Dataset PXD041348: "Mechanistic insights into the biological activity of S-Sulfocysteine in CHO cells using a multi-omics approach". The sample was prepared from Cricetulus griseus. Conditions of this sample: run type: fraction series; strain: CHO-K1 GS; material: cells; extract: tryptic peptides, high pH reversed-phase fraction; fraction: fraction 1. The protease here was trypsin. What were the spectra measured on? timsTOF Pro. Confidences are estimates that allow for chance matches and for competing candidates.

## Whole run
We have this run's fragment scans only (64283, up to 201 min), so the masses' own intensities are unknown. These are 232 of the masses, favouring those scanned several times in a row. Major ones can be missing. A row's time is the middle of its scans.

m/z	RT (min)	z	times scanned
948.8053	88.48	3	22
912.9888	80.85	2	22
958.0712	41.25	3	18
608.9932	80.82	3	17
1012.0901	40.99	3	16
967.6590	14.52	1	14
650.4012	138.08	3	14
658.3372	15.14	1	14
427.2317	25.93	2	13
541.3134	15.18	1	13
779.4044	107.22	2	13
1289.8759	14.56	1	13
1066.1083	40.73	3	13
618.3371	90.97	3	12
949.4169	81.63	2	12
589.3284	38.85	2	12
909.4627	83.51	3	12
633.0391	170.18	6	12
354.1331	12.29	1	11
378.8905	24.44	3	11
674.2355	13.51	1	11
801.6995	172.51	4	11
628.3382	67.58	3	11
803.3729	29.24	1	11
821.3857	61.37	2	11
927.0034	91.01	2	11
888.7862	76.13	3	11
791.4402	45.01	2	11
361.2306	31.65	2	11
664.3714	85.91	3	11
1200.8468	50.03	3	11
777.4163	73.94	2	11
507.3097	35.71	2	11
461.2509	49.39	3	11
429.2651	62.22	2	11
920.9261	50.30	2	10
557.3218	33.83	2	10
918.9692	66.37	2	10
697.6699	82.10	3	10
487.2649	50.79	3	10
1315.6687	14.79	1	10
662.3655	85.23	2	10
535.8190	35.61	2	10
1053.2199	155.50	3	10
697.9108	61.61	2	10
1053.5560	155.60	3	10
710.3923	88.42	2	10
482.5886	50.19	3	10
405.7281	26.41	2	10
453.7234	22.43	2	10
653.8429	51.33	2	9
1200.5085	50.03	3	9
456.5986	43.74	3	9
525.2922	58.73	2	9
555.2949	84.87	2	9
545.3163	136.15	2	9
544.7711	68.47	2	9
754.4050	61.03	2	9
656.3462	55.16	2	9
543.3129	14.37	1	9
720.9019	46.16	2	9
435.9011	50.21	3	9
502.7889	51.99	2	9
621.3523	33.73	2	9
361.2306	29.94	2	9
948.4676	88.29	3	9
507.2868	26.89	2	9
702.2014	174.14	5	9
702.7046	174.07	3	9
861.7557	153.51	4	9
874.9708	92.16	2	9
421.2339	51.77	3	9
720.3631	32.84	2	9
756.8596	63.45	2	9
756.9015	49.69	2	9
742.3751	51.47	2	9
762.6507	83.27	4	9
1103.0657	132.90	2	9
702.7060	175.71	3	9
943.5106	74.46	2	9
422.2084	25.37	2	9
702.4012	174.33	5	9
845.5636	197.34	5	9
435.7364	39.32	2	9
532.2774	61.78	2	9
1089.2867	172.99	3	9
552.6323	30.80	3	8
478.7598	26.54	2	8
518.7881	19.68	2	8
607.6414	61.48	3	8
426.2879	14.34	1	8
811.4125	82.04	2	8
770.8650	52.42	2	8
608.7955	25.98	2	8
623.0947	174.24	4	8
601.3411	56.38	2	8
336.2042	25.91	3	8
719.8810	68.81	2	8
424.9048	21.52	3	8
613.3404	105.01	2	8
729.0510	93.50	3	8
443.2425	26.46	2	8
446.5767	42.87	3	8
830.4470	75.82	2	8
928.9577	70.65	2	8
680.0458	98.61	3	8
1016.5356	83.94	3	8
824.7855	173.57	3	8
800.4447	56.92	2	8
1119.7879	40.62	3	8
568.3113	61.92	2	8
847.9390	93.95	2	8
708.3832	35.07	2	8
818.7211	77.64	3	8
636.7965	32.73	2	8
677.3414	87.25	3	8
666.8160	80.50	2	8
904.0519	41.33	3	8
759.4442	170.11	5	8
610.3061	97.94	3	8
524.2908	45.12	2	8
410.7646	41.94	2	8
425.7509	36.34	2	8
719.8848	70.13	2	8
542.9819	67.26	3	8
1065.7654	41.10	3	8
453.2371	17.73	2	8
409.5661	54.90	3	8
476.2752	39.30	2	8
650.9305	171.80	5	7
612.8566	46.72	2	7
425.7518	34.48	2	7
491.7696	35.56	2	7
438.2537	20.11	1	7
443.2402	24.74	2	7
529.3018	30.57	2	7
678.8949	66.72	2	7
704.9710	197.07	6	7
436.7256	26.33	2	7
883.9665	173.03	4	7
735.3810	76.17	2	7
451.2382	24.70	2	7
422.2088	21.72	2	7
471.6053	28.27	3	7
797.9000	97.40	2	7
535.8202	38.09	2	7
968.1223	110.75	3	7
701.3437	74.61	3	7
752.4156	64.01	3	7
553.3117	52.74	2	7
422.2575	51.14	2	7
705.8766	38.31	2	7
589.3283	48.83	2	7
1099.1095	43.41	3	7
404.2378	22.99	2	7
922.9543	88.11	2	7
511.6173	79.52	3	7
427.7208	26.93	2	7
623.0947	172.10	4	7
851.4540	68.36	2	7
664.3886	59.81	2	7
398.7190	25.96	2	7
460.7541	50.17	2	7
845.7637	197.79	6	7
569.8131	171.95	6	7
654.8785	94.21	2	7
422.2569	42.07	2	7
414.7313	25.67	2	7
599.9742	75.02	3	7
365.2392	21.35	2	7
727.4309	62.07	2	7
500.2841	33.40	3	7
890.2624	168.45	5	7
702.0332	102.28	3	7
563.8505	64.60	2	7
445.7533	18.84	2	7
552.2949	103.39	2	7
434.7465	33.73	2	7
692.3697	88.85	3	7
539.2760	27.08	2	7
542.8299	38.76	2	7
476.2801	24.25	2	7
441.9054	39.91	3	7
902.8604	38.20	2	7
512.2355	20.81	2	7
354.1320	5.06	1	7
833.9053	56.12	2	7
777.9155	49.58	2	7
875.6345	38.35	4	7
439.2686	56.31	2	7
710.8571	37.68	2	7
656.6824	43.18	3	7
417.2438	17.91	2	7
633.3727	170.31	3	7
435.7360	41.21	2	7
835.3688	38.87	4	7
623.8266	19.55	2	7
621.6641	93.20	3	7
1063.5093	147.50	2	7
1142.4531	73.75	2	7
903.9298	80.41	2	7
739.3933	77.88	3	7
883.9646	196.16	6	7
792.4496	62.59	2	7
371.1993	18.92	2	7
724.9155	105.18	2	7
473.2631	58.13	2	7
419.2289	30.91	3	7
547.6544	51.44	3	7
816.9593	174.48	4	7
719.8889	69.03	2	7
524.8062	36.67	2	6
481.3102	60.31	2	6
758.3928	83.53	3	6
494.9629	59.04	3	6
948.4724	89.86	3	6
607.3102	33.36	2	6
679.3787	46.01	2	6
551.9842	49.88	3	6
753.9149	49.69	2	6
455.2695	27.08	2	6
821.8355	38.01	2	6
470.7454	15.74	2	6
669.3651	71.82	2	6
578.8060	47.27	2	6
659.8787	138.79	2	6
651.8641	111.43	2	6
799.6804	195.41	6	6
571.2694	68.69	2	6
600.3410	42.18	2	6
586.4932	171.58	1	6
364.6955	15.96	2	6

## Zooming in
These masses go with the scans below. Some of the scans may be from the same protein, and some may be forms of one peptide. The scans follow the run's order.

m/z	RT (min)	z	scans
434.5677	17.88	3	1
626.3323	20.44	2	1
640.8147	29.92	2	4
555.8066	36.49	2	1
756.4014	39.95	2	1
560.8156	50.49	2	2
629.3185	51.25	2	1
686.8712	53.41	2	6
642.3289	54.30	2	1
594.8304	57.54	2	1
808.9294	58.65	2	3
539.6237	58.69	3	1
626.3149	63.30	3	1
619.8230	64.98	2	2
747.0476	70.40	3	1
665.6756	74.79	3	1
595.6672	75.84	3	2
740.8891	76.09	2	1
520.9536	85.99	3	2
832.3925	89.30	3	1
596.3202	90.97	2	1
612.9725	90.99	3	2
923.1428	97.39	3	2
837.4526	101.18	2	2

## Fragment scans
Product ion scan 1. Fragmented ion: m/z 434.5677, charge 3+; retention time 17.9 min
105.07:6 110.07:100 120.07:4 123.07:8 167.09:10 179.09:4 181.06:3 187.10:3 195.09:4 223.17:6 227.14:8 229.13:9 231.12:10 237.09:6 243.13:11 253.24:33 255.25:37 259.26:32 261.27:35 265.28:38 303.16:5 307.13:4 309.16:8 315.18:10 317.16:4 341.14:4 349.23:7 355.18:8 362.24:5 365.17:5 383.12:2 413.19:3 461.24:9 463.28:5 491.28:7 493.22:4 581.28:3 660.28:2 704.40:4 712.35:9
Plausible peptides:
  [TMTpro]-GEVGGHSQAR, 99%
Fragment annotation:
* 110.07 = imm. H
* 231.12 = y4(2+)
* 362.24 = b1
* 461.24 = y4
* 463.28 = a2
* 491.28 = b2
* 581.28 = y5-NH3
* 704.40 = b5
* 712.35 = y7

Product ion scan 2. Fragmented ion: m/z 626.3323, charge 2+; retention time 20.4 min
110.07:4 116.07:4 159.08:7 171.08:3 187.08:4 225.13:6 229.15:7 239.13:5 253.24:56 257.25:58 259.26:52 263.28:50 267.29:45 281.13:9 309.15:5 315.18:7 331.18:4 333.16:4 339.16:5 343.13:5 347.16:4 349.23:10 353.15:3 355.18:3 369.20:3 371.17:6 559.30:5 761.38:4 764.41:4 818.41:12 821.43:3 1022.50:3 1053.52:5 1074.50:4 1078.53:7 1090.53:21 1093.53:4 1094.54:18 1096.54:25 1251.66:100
Plausible peptides:
  [TMTpro]-EGTTAGAGQR, 90%
Fragment annotation:
* 559.30 = y6
* 761.38 = y8
* 764.41 = b5
* 818.41 = y9
* 821.43 = b6
* 1251.66 = precursor

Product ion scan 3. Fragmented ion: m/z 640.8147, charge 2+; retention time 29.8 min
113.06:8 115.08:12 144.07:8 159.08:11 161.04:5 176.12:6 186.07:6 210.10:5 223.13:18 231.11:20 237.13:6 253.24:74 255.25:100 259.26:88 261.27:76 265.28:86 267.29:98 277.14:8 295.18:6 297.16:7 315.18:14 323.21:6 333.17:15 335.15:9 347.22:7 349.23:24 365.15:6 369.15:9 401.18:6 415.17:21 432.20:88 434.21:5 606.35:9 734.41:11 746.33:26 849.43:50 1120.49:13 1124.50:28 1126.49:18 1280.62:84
Plausible peptides:
  [TMTpro]-TEAQDPC[Carbamidomethyl]R, 98%
Fragment annotation:
* 335.15 = y2
* 365.15 = y6-NH3(2+)
* 415.17 = y3-NH3
* 432.20 = y3
* 606.35 = b3
* 734.41 = b4
* 746.33 = y6
* 849.43 = b5
* 1280.62 = precursor

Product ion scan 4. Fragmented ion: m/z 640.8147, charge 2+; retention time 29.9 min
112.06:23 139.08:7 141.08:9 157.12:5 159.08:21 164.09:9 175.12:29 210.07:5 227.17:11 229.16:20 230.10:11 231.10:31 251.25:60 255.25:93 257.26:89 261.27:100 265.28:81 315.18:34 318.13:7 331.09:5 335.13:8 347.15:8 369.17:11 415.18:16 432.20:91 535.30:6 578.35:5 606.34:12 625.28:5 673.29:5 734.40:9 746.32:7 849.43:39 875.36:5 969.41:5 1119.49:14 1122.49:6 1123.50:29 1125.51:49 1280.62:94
Same precursor as scan 3 and at about the same time. Recurring here: scan 3's b3, b4, b5, y3 and y6.
Plausible peptides:
  [TMTpro]-TEAQDPC[Carbamidomethyl]R, 99%
Fragment annotation:
* 175.12 = y1
* 318.13 = y2-NH3
* 415.18 = y3-NH3
* 432.20 = y3
* 535.30 = b2
* 578.35 = a3
* 606.34 = b3
* 734.40 = b4
* 746.32 = y6
* 849.43 = b5
* 875.36 = y7
* 1280.62 = precursor

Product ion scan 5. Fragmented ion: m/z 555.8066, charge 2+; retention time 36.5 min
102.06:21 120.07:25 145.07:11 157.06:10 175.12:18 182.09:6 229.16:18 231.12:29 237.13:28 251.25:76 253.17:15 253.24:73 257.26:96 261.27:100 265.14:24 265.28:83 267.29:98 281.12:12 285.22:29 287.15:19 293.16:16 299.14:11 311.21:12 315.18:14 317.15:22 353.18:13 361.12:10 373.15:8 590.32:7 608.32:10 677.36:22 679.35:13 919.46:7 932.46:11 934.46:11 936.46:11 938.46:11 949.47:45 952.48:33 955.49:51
Plausible peptides:
  [TMTpro]-ESSASGLR, 90%
Fragment annotation:
* 175.12 = y1
* 287.15 = y6-NH3(2+)
* 590.32 = y6
* 608.32 = b3
* 677.36 = y7
* 679.35 = b4

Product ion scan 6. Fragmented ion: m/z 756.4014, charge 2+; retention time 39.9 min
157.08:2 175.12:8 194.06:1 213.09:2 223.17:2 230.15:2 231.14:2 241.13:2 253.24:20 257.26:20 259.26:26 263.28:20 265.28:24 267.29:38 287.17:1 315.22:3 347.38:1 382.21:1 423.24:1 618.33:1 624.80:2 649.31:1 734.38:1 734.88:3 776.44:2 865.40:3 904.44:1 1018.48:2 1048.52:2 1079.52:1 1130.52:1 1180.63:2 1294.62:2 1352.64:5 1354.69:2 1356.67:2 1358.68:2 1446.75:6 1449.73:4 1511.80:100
Plausible peptides:
  [TMTpro]-QTLESSQTSAR, 65%
Fragment annotation:
* 175.12 = y1
* 776.44 = b4
* 865.40 = y8
* 1079.52 = y10
* 1511.80 = precursor

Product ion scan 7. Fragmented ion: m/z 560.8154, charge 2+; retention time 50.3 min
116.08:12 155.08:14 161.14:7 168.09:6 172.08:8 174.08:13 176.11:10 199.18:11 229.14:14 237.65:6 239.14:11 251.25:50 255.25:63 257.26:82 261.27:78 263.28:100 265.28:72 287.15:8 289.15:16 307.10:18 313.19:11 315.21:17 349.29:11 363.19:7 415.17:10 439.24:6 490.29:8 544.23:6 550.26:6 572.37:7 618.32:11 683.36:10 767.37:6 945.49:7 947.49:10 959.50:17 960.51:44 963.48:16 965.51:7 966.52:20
Plausible peptides: no reliable match

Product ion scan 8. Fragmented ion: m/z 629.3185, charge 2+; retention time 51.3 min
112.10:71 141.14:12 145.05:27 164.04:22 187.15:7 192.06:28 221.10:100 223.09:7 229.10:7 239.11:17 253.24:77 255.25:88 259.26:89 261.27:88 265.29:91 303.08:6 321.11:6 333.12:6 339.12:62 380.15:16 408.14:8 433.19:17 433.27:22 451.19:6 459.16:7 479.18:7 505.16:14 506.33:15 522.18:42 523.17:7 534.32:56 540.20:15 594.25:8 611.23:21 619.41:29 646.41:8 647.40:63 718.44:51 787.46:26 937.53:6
Plausible peptides: none found

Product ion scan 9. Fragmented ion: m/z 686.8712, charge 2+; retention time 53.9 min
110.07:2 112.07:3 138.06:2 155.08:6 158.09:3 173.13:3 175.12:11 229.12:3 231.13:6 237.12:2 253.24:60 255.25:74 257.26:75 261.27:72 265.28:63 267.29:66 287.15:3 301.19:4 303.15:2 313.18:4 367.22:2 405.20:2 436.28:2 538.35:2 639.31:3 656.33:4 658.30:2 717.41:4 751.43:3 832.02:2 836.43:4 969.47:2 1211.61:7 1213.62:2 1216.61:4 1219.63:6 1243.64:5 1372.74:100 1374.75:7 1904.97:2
Plausible peptides:
  [TMTpro]-VSPEPTGPER, 55%
Fragment annotation:
* 158.09 = y1-NH3
* 175.12 = y1
* 639.31 = y6-NH3
* 656.33 = y6
* 717.41 = b4
* 969.47 = y9
* 1372.74 = precursor

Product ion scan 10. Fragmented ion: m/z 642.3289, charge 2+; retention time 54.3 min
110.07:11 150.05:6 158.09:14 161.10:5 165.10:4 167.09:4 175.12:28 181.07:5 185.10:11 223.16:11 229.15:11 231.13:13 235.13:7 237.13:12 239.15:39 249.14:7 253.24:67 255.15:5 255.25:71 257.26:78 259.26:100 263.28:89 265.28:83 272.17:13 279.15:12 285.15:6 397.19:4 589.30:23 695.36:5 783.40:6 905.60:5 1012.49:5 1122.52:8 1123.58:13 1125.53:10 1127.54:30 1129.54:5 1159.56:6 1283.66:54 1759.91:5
Plausible peptides:
  [TMTpro]-FQDSTEPR, 55%
Fragment annotation:
* 158.09 = y1-NH3
* 175.12 = y1
* 255.15 = y2-NH3
* 272.17 = y2
* 589.30 = y5
* 695.36 = b3
* 1012.49 = b6
* 1283.66 = precursor

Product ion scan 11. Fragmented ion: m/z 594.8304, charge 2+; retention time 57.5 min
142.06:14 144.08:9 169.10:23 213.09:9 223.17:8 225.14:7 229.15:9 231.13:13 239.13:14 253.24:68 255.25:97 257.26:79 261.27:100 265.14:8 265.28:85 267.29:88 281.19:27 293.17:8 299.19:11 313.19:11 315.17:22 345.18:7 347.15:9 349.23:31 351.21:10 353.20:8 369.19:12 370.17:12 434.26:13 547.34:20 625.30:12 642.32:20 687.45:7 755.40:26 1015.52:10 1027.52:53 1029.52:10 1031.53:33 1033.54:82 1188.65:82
Plausible peptides:
  [TMTpro]-EIPASPDR, 90%
Fragment annotation:
* 369.19 = y3-H2O
* 370.17 = y3-NH3
* 434.26 = b1
* 547.34 = b2
* 625.30 = y6-NH3
* 642.32 = y6
* 755.40 = y7
* 1188.65 = precursor

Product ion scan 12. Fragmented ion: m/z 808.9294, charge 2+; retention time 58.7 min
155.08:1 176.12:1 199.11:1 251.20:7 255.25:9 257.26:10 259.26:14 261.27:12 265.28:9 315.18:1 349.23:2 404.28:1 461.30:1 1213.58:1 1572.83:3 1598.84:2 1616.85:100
Plausible peptides:
  [TMTpro]-VGPGAGEAATPETR, 60%
Fragment annotation:
* 404.28 = b1
* 461.30 = b2
* 1213.58 = y13
* 1616.85 = precursor

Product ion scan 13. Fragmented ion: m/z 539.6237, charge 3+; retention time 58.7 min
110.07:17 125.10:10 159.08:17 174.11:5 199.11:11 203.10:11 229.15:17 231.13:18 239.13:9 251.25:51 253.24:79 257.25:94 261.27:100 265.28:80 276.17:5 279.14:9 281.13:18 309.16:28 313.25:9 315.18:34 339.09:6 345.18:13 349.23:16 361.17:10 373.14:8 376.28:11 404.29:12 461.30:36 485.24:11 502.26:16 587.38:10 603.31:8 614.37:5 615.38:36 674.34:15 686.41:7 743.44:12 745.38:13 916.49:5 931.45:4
Plausible peptides:
  [TMTpro]-VGPGAGEAATPETR, 99%
Fragment annotation:
* 276.17 = y2
* 404.29 = b1
* 461.30 = b2
* 485.24 = y4-NH3
* 502.26 = y4
* 587.38 = a4
* 603.31 = y5
* 615.38 = b4
* 674.34 = y6
* 686.41 = b5
* 743.44 = b6
* 745.38 = y7
* 931.45 = y9

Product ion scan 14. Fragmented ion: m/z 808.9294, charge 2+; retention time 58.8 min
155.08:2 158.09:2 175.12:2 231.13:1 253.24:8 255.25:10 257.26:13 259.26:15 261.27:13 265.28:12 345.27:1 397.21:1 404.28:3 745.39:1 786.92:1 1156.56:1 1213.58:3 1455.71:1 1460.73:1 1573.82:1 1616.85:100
Plausible peptides:
  [TMTpro]-VGPGAGEAATPETR, 90%
Fragment annotation:
* 158.09 = y1-NH3
* 175.12 = y1
* 404.28 = b1
* 745.39 = y7
* 1156.56 = y12
* 1213.58 = y13
* 1616.85 = precursor

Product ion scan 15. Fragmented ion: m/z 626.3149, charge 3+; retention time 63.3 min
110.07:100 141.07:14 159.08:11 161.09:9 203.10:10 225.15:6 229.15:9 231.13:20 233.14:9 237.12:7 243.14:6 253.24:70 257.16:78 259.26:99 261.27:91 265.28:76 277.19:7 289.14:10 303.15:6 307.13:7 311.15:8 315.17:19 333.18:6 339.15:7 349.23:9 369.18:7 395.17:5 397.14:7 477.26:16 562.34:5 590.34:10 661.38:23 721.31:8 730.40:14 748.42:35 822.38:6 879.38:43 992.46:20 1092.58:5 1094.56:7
Plausible peptides:
  [TMTpro]-GDLASHLGTGGSEESR, 99%
Fragment annotation:
* 110.07 = imm. H
* 477.26 = b2
* 562.34 = a3
* 590.34 = b3
* 661.38 = b4
* 721.31 = y7
* 730.40 = b5-H2O
* 748.42 = b5
* 879.38 = y9
* 992.46 = y10

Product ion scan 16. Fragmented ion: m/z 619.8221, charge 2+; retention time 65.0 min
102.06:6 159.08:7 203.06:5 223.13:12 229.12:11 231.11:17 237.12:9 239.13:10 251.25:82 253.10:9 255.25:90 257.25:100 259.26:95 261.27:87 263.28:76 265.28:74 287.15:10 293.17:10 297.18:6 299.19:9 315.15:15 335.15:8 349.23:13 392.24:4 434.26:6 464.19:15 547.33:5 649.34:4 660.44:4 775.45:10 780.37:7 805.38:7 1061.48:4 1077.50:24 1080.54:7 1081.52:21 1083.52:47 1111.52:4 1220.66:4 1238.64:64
Plausible peptides:
  [TMTpro]-EIIDEC[Carbamidomethyl]R, 90%
Fragment annotation:
* 102.06 = imm. E
* 335.15 = y2
* 434.26 = b1
* 464.19 = y3
* 775.45 = b4
* 1238.64 = precursor

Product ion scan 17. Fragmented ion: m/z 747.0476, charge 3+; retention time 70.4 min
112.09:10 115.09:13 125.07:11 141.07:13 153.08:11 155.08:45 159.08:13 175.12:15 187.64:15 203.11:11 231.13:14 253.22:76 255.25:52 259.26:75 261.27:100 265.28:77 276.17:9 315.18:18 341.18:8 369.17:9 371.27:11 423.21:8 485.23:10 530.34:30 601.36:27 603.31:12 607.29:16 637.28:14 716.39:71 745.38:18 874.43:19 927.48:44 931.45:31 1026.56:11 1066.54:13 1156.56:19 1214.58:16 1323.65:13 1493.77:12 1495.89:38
Compared with scan 13, this peptide measures about 622.27 Da heavier. Recurring here: that scan's y5, y7 and y9. Shifted by that mass: that scan's b1 to 1026.56 (b7 here).
Plausible peptides:
  [TMTpro]-PQADPNVGPGAGEAATPETR, 99%
Fragment annotation:
* 112.09 = imm. R-NH3
* 175.12 = y1
* 203.11 = y3(2+)
* 341.18 = int(AATP)
* 485.23 = y4-NH3
* 601.36 = b3
* 603.31 = y5
* 607.29 = y13(2+)
* 716.39 = b4
* 745.38 = y7
* 874.43 = y8
* 927.48 = b6
* 931.45 = y9
* 1026.56 = b7
* 1066.54 = b8-NH3
* 1156.56 = y12

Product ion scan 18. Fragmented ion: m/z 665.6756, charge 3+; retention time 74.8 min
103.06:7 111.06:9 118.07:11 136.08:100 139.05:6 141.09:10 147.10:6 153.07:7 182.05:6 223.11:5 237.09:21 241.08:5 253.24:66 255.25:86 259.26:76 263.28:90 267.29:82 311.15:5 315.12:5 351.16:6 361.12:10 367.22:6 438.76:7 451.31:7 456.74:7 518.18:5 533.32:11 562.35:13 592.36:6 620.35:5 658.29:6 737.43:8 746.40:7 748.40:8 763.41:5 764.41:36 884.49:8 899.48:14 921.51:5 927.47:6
Plausible peptides:
  [TMTpro]-DLSSGYSSQDAEK[TMTpro], 90%
Fragment annotation:
* 136.08 = imm. Y
* 451.31 = y1
* 533.32 = b2
* 562.35 = y2-H2O
* 592.36 = a3
* 620.35 = b3
* 746.40 = b5-H2O
* 764.41 = b5
* 927.47 = b6

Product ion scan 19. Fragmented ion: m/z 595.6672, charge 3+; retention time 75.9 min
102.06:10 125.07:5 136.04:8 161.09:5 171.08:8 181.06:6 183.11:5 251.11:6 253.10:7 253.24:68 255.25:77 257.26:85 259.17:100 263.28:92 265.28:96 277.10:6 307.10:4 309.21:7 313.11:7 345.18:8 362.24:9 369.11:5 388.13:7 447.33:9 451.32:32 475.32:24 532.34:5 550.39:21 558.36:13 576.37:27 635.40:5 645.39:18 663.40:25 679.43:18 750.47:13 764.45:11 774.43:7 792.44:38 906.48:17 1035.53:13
Plausible peptides:
  [TMTpro]-GITSENEAEVK[TMTpro], 99%
Fragment annotation:
* 102.06 = imm. E
* 362.24 = b1
* 447.33 = a2
* 451.32 = y1
* 475.32 = b2
* 550.39 = y2
* 558.36 = b3-H2O
* 576.37 = b3
* 635.40 = a4
* 645.39 = b4-H2O
* 663.40 = b4
* 679.43 = y3
* 750.47 = y4
* 764.45 = a5
* 774.43 = b5-H2O
* 792.44 = b5
* 906.48 = b6
* 1035.53 = b7

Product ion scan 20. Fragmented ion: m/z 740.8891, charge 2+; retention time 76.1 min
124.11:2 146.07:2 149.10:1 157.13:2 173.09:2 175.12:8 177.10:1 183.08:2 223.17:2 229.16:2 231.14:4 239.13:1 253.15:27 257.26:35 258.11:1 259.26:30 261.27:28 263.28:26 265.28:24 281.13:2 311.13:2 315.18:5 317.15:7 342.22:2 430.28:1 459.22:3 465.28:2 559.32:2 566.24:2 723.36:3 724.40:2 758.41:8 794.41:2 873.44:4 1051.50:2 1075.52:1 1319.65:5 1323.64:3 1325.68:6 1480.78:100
Plausible peptides:
  [TMTpro]-TAMDAQEALAR, 90%
Fragment annotation:
* 175.12 = y1
* 342.22 = y3-NH3
* 430.28 = y4
* 559.32 = y5
* 723.36 = b4
* 758.41 = y7
* 794.41 = b5
* 873.44 = y8
* 1051.50 = b7
* 1075.52 = y10
* 1480.78 = precursor

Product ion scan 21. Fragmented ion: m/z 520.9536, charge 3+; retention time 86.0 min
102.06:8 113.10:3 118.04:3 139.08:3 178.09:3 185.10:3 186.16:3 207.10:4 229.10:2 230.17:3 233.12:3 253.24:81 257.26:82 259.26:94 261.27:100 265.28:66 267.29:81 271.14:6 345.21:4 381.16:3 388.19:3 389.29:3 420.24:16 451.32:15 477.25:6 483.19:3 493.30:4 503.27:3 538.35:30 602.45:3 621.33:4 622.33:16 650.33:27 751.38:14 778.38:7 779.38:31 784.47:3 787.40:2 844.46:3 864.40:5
Plausible peptides:
  [TMTpro]-DTEEMLSK[TMTpro], 99%
Fragment annotation:
* 420.24 = b1
* 451.32 = y1
* 493.30 = a2
* 503.27 = b2-H2O
* 538.35 = y2
* 622.33 = a3
* 650.33 = b3
* 751.38 = a4
* 779.38 = b4

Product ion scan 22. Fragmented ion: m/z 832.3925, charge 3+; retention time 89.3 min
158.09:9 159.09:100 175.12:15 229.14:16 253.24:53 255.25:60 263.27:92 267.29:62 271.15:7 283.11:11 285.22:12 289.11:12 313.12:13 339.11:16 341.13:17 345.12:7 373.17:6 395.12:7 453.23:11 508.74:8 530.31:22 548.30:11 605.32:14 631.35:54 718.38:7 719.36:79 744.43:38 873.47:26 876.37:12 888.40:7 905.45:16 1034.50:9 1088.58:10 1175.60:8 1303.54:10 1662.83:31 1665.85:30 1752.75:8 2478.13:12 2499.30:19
Plausible peptides:
  [TMTpro]-DQGNWQDGDSSQEITGLQGR, 99%
Fragment annotation:
* 159.09 = imm. W
* 175.12 = y1
* 530.31 = y5
* 548.30 = b2
* 605.32 = b3
* 631.35 = y6
* 719.36 = b4
* 744.43 = y7
* 873.47 = y8
* 905.45 = b5
* 1088.58 = y10
* 1175.60 = y11
* 1303.54 = b9-NH3

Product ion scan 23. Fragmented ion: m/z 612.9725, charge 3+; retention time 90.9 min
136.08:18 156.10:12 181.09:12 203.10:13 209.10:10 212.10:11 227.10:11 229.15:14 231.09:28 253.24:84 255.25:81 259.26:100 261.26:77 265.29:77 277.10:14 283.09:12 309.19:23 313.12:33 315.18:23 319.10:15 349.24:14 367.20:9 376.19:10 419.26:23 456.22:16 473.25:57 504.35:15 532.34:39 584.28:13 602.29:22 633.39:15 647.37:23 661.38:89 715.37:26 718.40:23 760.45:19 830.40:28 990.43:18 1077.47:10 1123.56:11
Plausible peptides:
  [TMTpro]-NLEVSC[Carbamidomethyl]DLEPGGSR, 99%
Fragment annotation:
* 212.10 = int(PGG)
* 376.19 = y4
* 419.26 = b1
* 456.22 = y5-NH3
* 473.25 = y5
* 504.35 = a2
* 532.34 = b2
* 584.28 = y6-H2O
* 602.29 = y6
* 633.39 = a3
* 661.38 = b3
* 715.37 = y7
* 760.45 = b4
* 830.40 = y8
* 990.43 = y9
* 1077.47 = y10

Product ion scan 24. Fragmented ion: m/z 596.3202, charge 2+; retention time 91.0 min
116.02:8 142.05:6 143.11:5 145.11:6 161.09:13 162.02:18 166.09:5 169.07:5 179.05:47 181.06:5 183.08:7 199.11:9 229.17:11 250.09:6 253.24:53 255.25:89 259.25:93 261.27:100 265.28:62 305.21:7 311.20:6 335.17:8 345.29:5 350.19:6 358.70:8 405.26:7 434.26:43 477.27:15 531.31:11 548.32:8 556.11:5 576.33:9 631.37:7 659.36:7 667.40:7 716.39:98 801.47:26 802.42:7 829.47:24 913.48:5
Plausible peptides:
  [TMTpro]-EPQGIIAC[Carbamidomethyl], 99%
Fragment annotation:
* 179.05 = y1
* 250.09 = y2
* 434.26 = b1
* 531.31 = b2
* 631.37 = a3
* 659.36 = b3
* 716.39 = b4
* 829.47 = b5

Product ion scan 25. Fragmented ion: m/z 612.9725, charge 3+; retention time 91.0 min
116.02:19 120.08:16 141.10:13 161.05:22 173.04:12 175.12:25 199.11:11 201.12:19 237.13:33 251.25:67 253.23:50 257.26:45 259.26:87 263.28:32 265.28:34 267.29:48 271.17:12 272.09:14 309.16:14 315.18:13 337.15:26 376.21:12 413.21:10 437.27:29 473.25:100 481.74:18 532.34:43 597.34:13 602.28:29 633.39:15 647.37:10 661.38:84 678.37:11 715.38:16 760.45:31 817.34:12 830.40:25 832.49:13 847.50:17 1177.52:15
The same precursor as scan 23 and at about the same time. The peaks in common include that scan's b2, b3, b4, y5, y6, y7 and y8.
Plausible peptides:
  [TMTpro]-NLEVSC[Carbamidomethyl]DLEPGGSR, 99%
Fragment annotation:
* 175.12 = y1
* 237.13 = y5(2+)
* 473.25 = y5
* 532.34 = b2
* 602.28 = y6
* 633.39 = a3
* 661.38 = b3
* 715.38 = y7
* 760.45 = b4
* 830.40 = y8
* 847.50 = b5

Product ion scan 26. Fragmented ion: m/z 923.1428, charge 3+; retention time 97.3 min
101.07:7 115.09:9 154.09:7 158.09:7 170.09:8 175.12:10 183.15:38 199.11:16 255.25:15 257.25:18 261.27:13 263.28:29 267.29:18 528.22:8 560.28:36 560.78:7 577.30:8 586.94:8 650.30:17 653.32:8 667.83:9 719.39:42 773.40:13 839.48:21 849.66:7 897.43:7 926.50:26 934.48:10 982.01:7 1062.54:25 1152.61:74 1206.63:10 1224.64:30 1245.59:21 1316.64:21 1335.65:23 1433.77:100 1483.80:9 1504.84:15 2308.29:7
Plausible peptides:
  [TMTpro]-EEGVSQQGSGAPLAPESPGGPISGVR, 90%
Fragment annotation:
* 101.07 = imm. Q
* 158.09 = y1-NH3
* 175.12 = y1
* 719.39 = b4
* 839.48 = y9
* 926.50 = y10
* 934.48 = b6
* 1062.54 = b7
* 1152.61 = y12
* 1206.63 = y13-NH3
* 1245.59 = b10-H2O
* 1316.64 = b11-H2O
* 1433.77 = y15
* 1504.84 = y16

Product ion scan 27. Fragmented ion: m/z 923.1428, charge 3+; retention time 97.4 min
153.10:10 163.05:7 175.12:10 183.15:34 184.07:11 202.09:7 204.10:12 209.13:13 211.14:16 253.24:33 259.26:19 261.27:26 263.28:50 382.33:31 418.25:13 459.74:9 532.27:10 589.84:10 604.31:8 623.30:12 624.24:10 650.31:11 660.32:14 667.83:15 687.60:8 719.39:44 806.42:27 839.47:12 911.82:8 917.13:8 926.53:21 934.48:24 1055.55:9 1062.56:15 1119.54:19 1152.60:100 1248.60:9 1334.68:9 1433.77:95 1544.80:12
The same precursor as scan 26 and at about the same time. The peaks in common include that scan's b4, b6, b7, y1, y9, y12 and y15.
Plausible peptides:
  [TMTpro]-EEGVSQQGSGAPLAPESPGGPISGVR, 90%
Fragment annotation:
* 175.12 = y1
* 183.15 = int(PL-CO)
* 211.14 = int(PL)
* 418.25 = y4
* 719.39 = b4
* 806.42 = b5
* 839.47 = y9
* 917.13 = precursor-H2O(3+)
* 934.48 = b6
* 1055.55 = y11
* 1062.56 = b7
* 1119.54 = b8
* 1152.60 = y12
* 1433.77 = y15
* 1544.80 = b13

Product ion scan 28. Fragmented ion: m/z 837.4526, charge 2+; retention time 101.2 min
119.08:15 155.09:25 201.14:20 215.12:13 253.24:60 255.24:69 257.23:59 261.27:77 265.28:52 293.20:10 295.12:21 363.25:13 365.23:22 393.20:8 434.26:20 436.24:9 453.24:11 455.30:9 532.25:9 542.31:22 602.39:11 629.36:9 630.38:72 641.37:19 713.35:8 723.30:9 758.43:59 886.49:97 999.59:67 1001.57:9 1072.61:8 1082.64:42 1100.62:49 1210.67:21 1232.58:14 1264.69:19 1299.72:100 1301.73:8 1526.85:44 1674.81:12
Plausible peptides:
  [TMTpro]-EPVQQLTQAQVE, 99%
Fragment annotation:
* 434.26 = b1
* 453.24 = int(PVQQ)
* 602.39 = a3
* 630.38 = b3
* 758.43 = b4
* 886.49 = b5
* 999.59 = b6
* 1100.62 = b7
* 1210.67 = b8-H2O
* 1299.72 = b9
* 1526.85 = b11

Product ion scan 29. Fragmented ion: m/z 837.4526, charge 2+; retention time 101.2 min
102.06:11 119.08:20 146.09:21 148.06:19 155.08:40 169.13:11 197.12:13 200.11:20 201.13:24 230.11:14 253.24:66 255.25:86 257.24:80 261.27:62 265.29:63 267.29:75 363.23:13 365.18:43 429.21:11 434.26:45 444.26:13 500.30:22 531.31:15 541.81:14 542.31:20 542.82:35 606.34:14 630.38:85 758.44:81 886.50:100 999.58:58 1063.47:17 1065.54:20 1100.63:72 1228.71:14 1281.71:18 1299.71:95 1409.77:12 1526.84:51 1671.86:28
The same precursor as scan 28 and at about the same time. Shared peaks include that scan's b1, b3, b4, b5, b6, b7, b9 and b11.
Plausible peptides:
  [TMTpro]-EPVQQLTQAQVE, 99%
Fragment annotation:
* 148.06 = y1
* 429.21 = int(TQAQ)
* 434.26 = b1
* 531.31 = b2
* 630.38 = b3
* 758.44 = b4
* 886.50 = b5
* 999.58 = b6
* 1100.63 = b7
* 1228.71 = b8
* 1281.71 = b9-H2O
* 1299.71 = b9
* 1409.77 = b10-H2O
* 1526.84 = b11

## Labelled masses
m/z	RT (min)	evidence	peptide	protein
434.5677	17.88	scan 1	[TMTpro]-GEVGGHSQAR	Tnks1bp1
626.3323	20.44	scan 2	[TMTpro]-EGTTAGAGQR	Tnks1bp1
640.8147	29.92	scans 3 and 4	[TMTpro]-TEAQDPC[Carbamidomethyl]R	Tnks1bp1
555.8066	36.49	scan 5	[TMTpro]-ESSASGLR	Tnks1bp1
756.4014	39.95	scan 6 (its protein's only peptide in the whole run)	[TMTpro]-QTLESSQTSAR (uncertain)	Ncoa4, if the peptide is right (rests on one peptide)
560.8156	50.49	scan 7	unlabelled	-
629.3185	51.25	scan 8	unlabelled	-
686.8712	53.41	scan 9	[TMTpro]-VSPEPTGPER (uncertain)	Tnks1bp1, if the peptide is right
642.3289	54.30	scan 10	[TMTpro]-FQDSTEPR (uncertain)	Tnks1bp1, if the peptide is right
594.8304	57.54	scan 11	[TMTpro]-EIPASPDR	Tnks1bp1
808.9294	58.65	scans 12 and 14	[TMTpro]-VGPGAGEAATPETR	Wfs1
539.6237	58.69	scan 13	[TMTpro]-VGPGAGEAATPETR	Wfs1
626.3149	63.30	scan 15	[TMTpro]-GDLASHLGTGGSEESR	Tnks1bp1
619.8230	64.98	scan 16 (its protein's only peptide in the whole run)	[TMTpro]-EIIDEC[Carbamidomethyl]R	Mlkl (rests on one peptide)
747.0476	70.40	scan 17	[TMTpro]-PQADPNVGPGAGEAATPETR	Wfs1
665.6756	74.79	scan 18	[TMTpro]-DLSSGYSSQDAEK[TMTpro]	Tnks1bp1
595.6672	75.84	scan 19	[TMTpro]-GITSENEAEVK[TMTpro]	Wfs1
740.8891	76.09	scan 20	[TMTpro]-TAMDAQEALAR	Zinc finger CCHC domain-containing protein 8 (A0A061I7G8)
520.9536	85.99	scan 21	[TMTpro]-DTEEMLSK[TMTpro]	Chmp4b
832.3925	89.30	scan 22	[TMTpro]-DQGNWQDGDSSQEITGLQGR	Tnks1bp1
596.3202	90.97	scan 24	[TMTpro]-EPQGIIAC[Carbamidomethyl]	Exosome complex component 10 (A0A061IDI5)
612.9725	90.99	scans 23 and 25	[TMTpro]-NLEVSC[Carbamidomethyl]DLEPGGSR	Tnks1bp1
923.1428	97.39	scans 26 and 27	[TMTpro]-EEGVSQQGSGAPLAPESPGGPISGVR	Tnks1bp1
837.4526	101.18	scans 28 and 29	[TMTpro]-EPVQQLTQAQVE	Exosome complex component 10 (A0A061IDI5)

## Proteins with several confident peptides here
- Scans 1, 2, 3, 4, 5, 11, 15, 18, 22, 23, 25, 26 and 27: 10 peptides of 182 kDa tankyrase-1-binding protein (Tnks1bp1, A0A9J7JM77). These scans cover residues 170-177, 513-538, 654-661, 888-900, 1018-1037, 1177-1192, 1216-1225, 1293-1306, 1443-1450 and 1456-1465 of its 1701 residues. Scans 9 and 10 may belong here too.
- Scans 13, 14, 17 and 19: 3 peptides of Wolframin (Wfs1, G3GWD5). These scans cover residues 46-65 and 154-164 of its 889 residues. Scan 12 may belong here too.
- Scans 24, 28 and 29: 2 peptides of Exosome complex component 10 (H671_2g6267, A0A061IDI5). These scans cover residues 547-554 and 1091-1102 of its 1165 residues.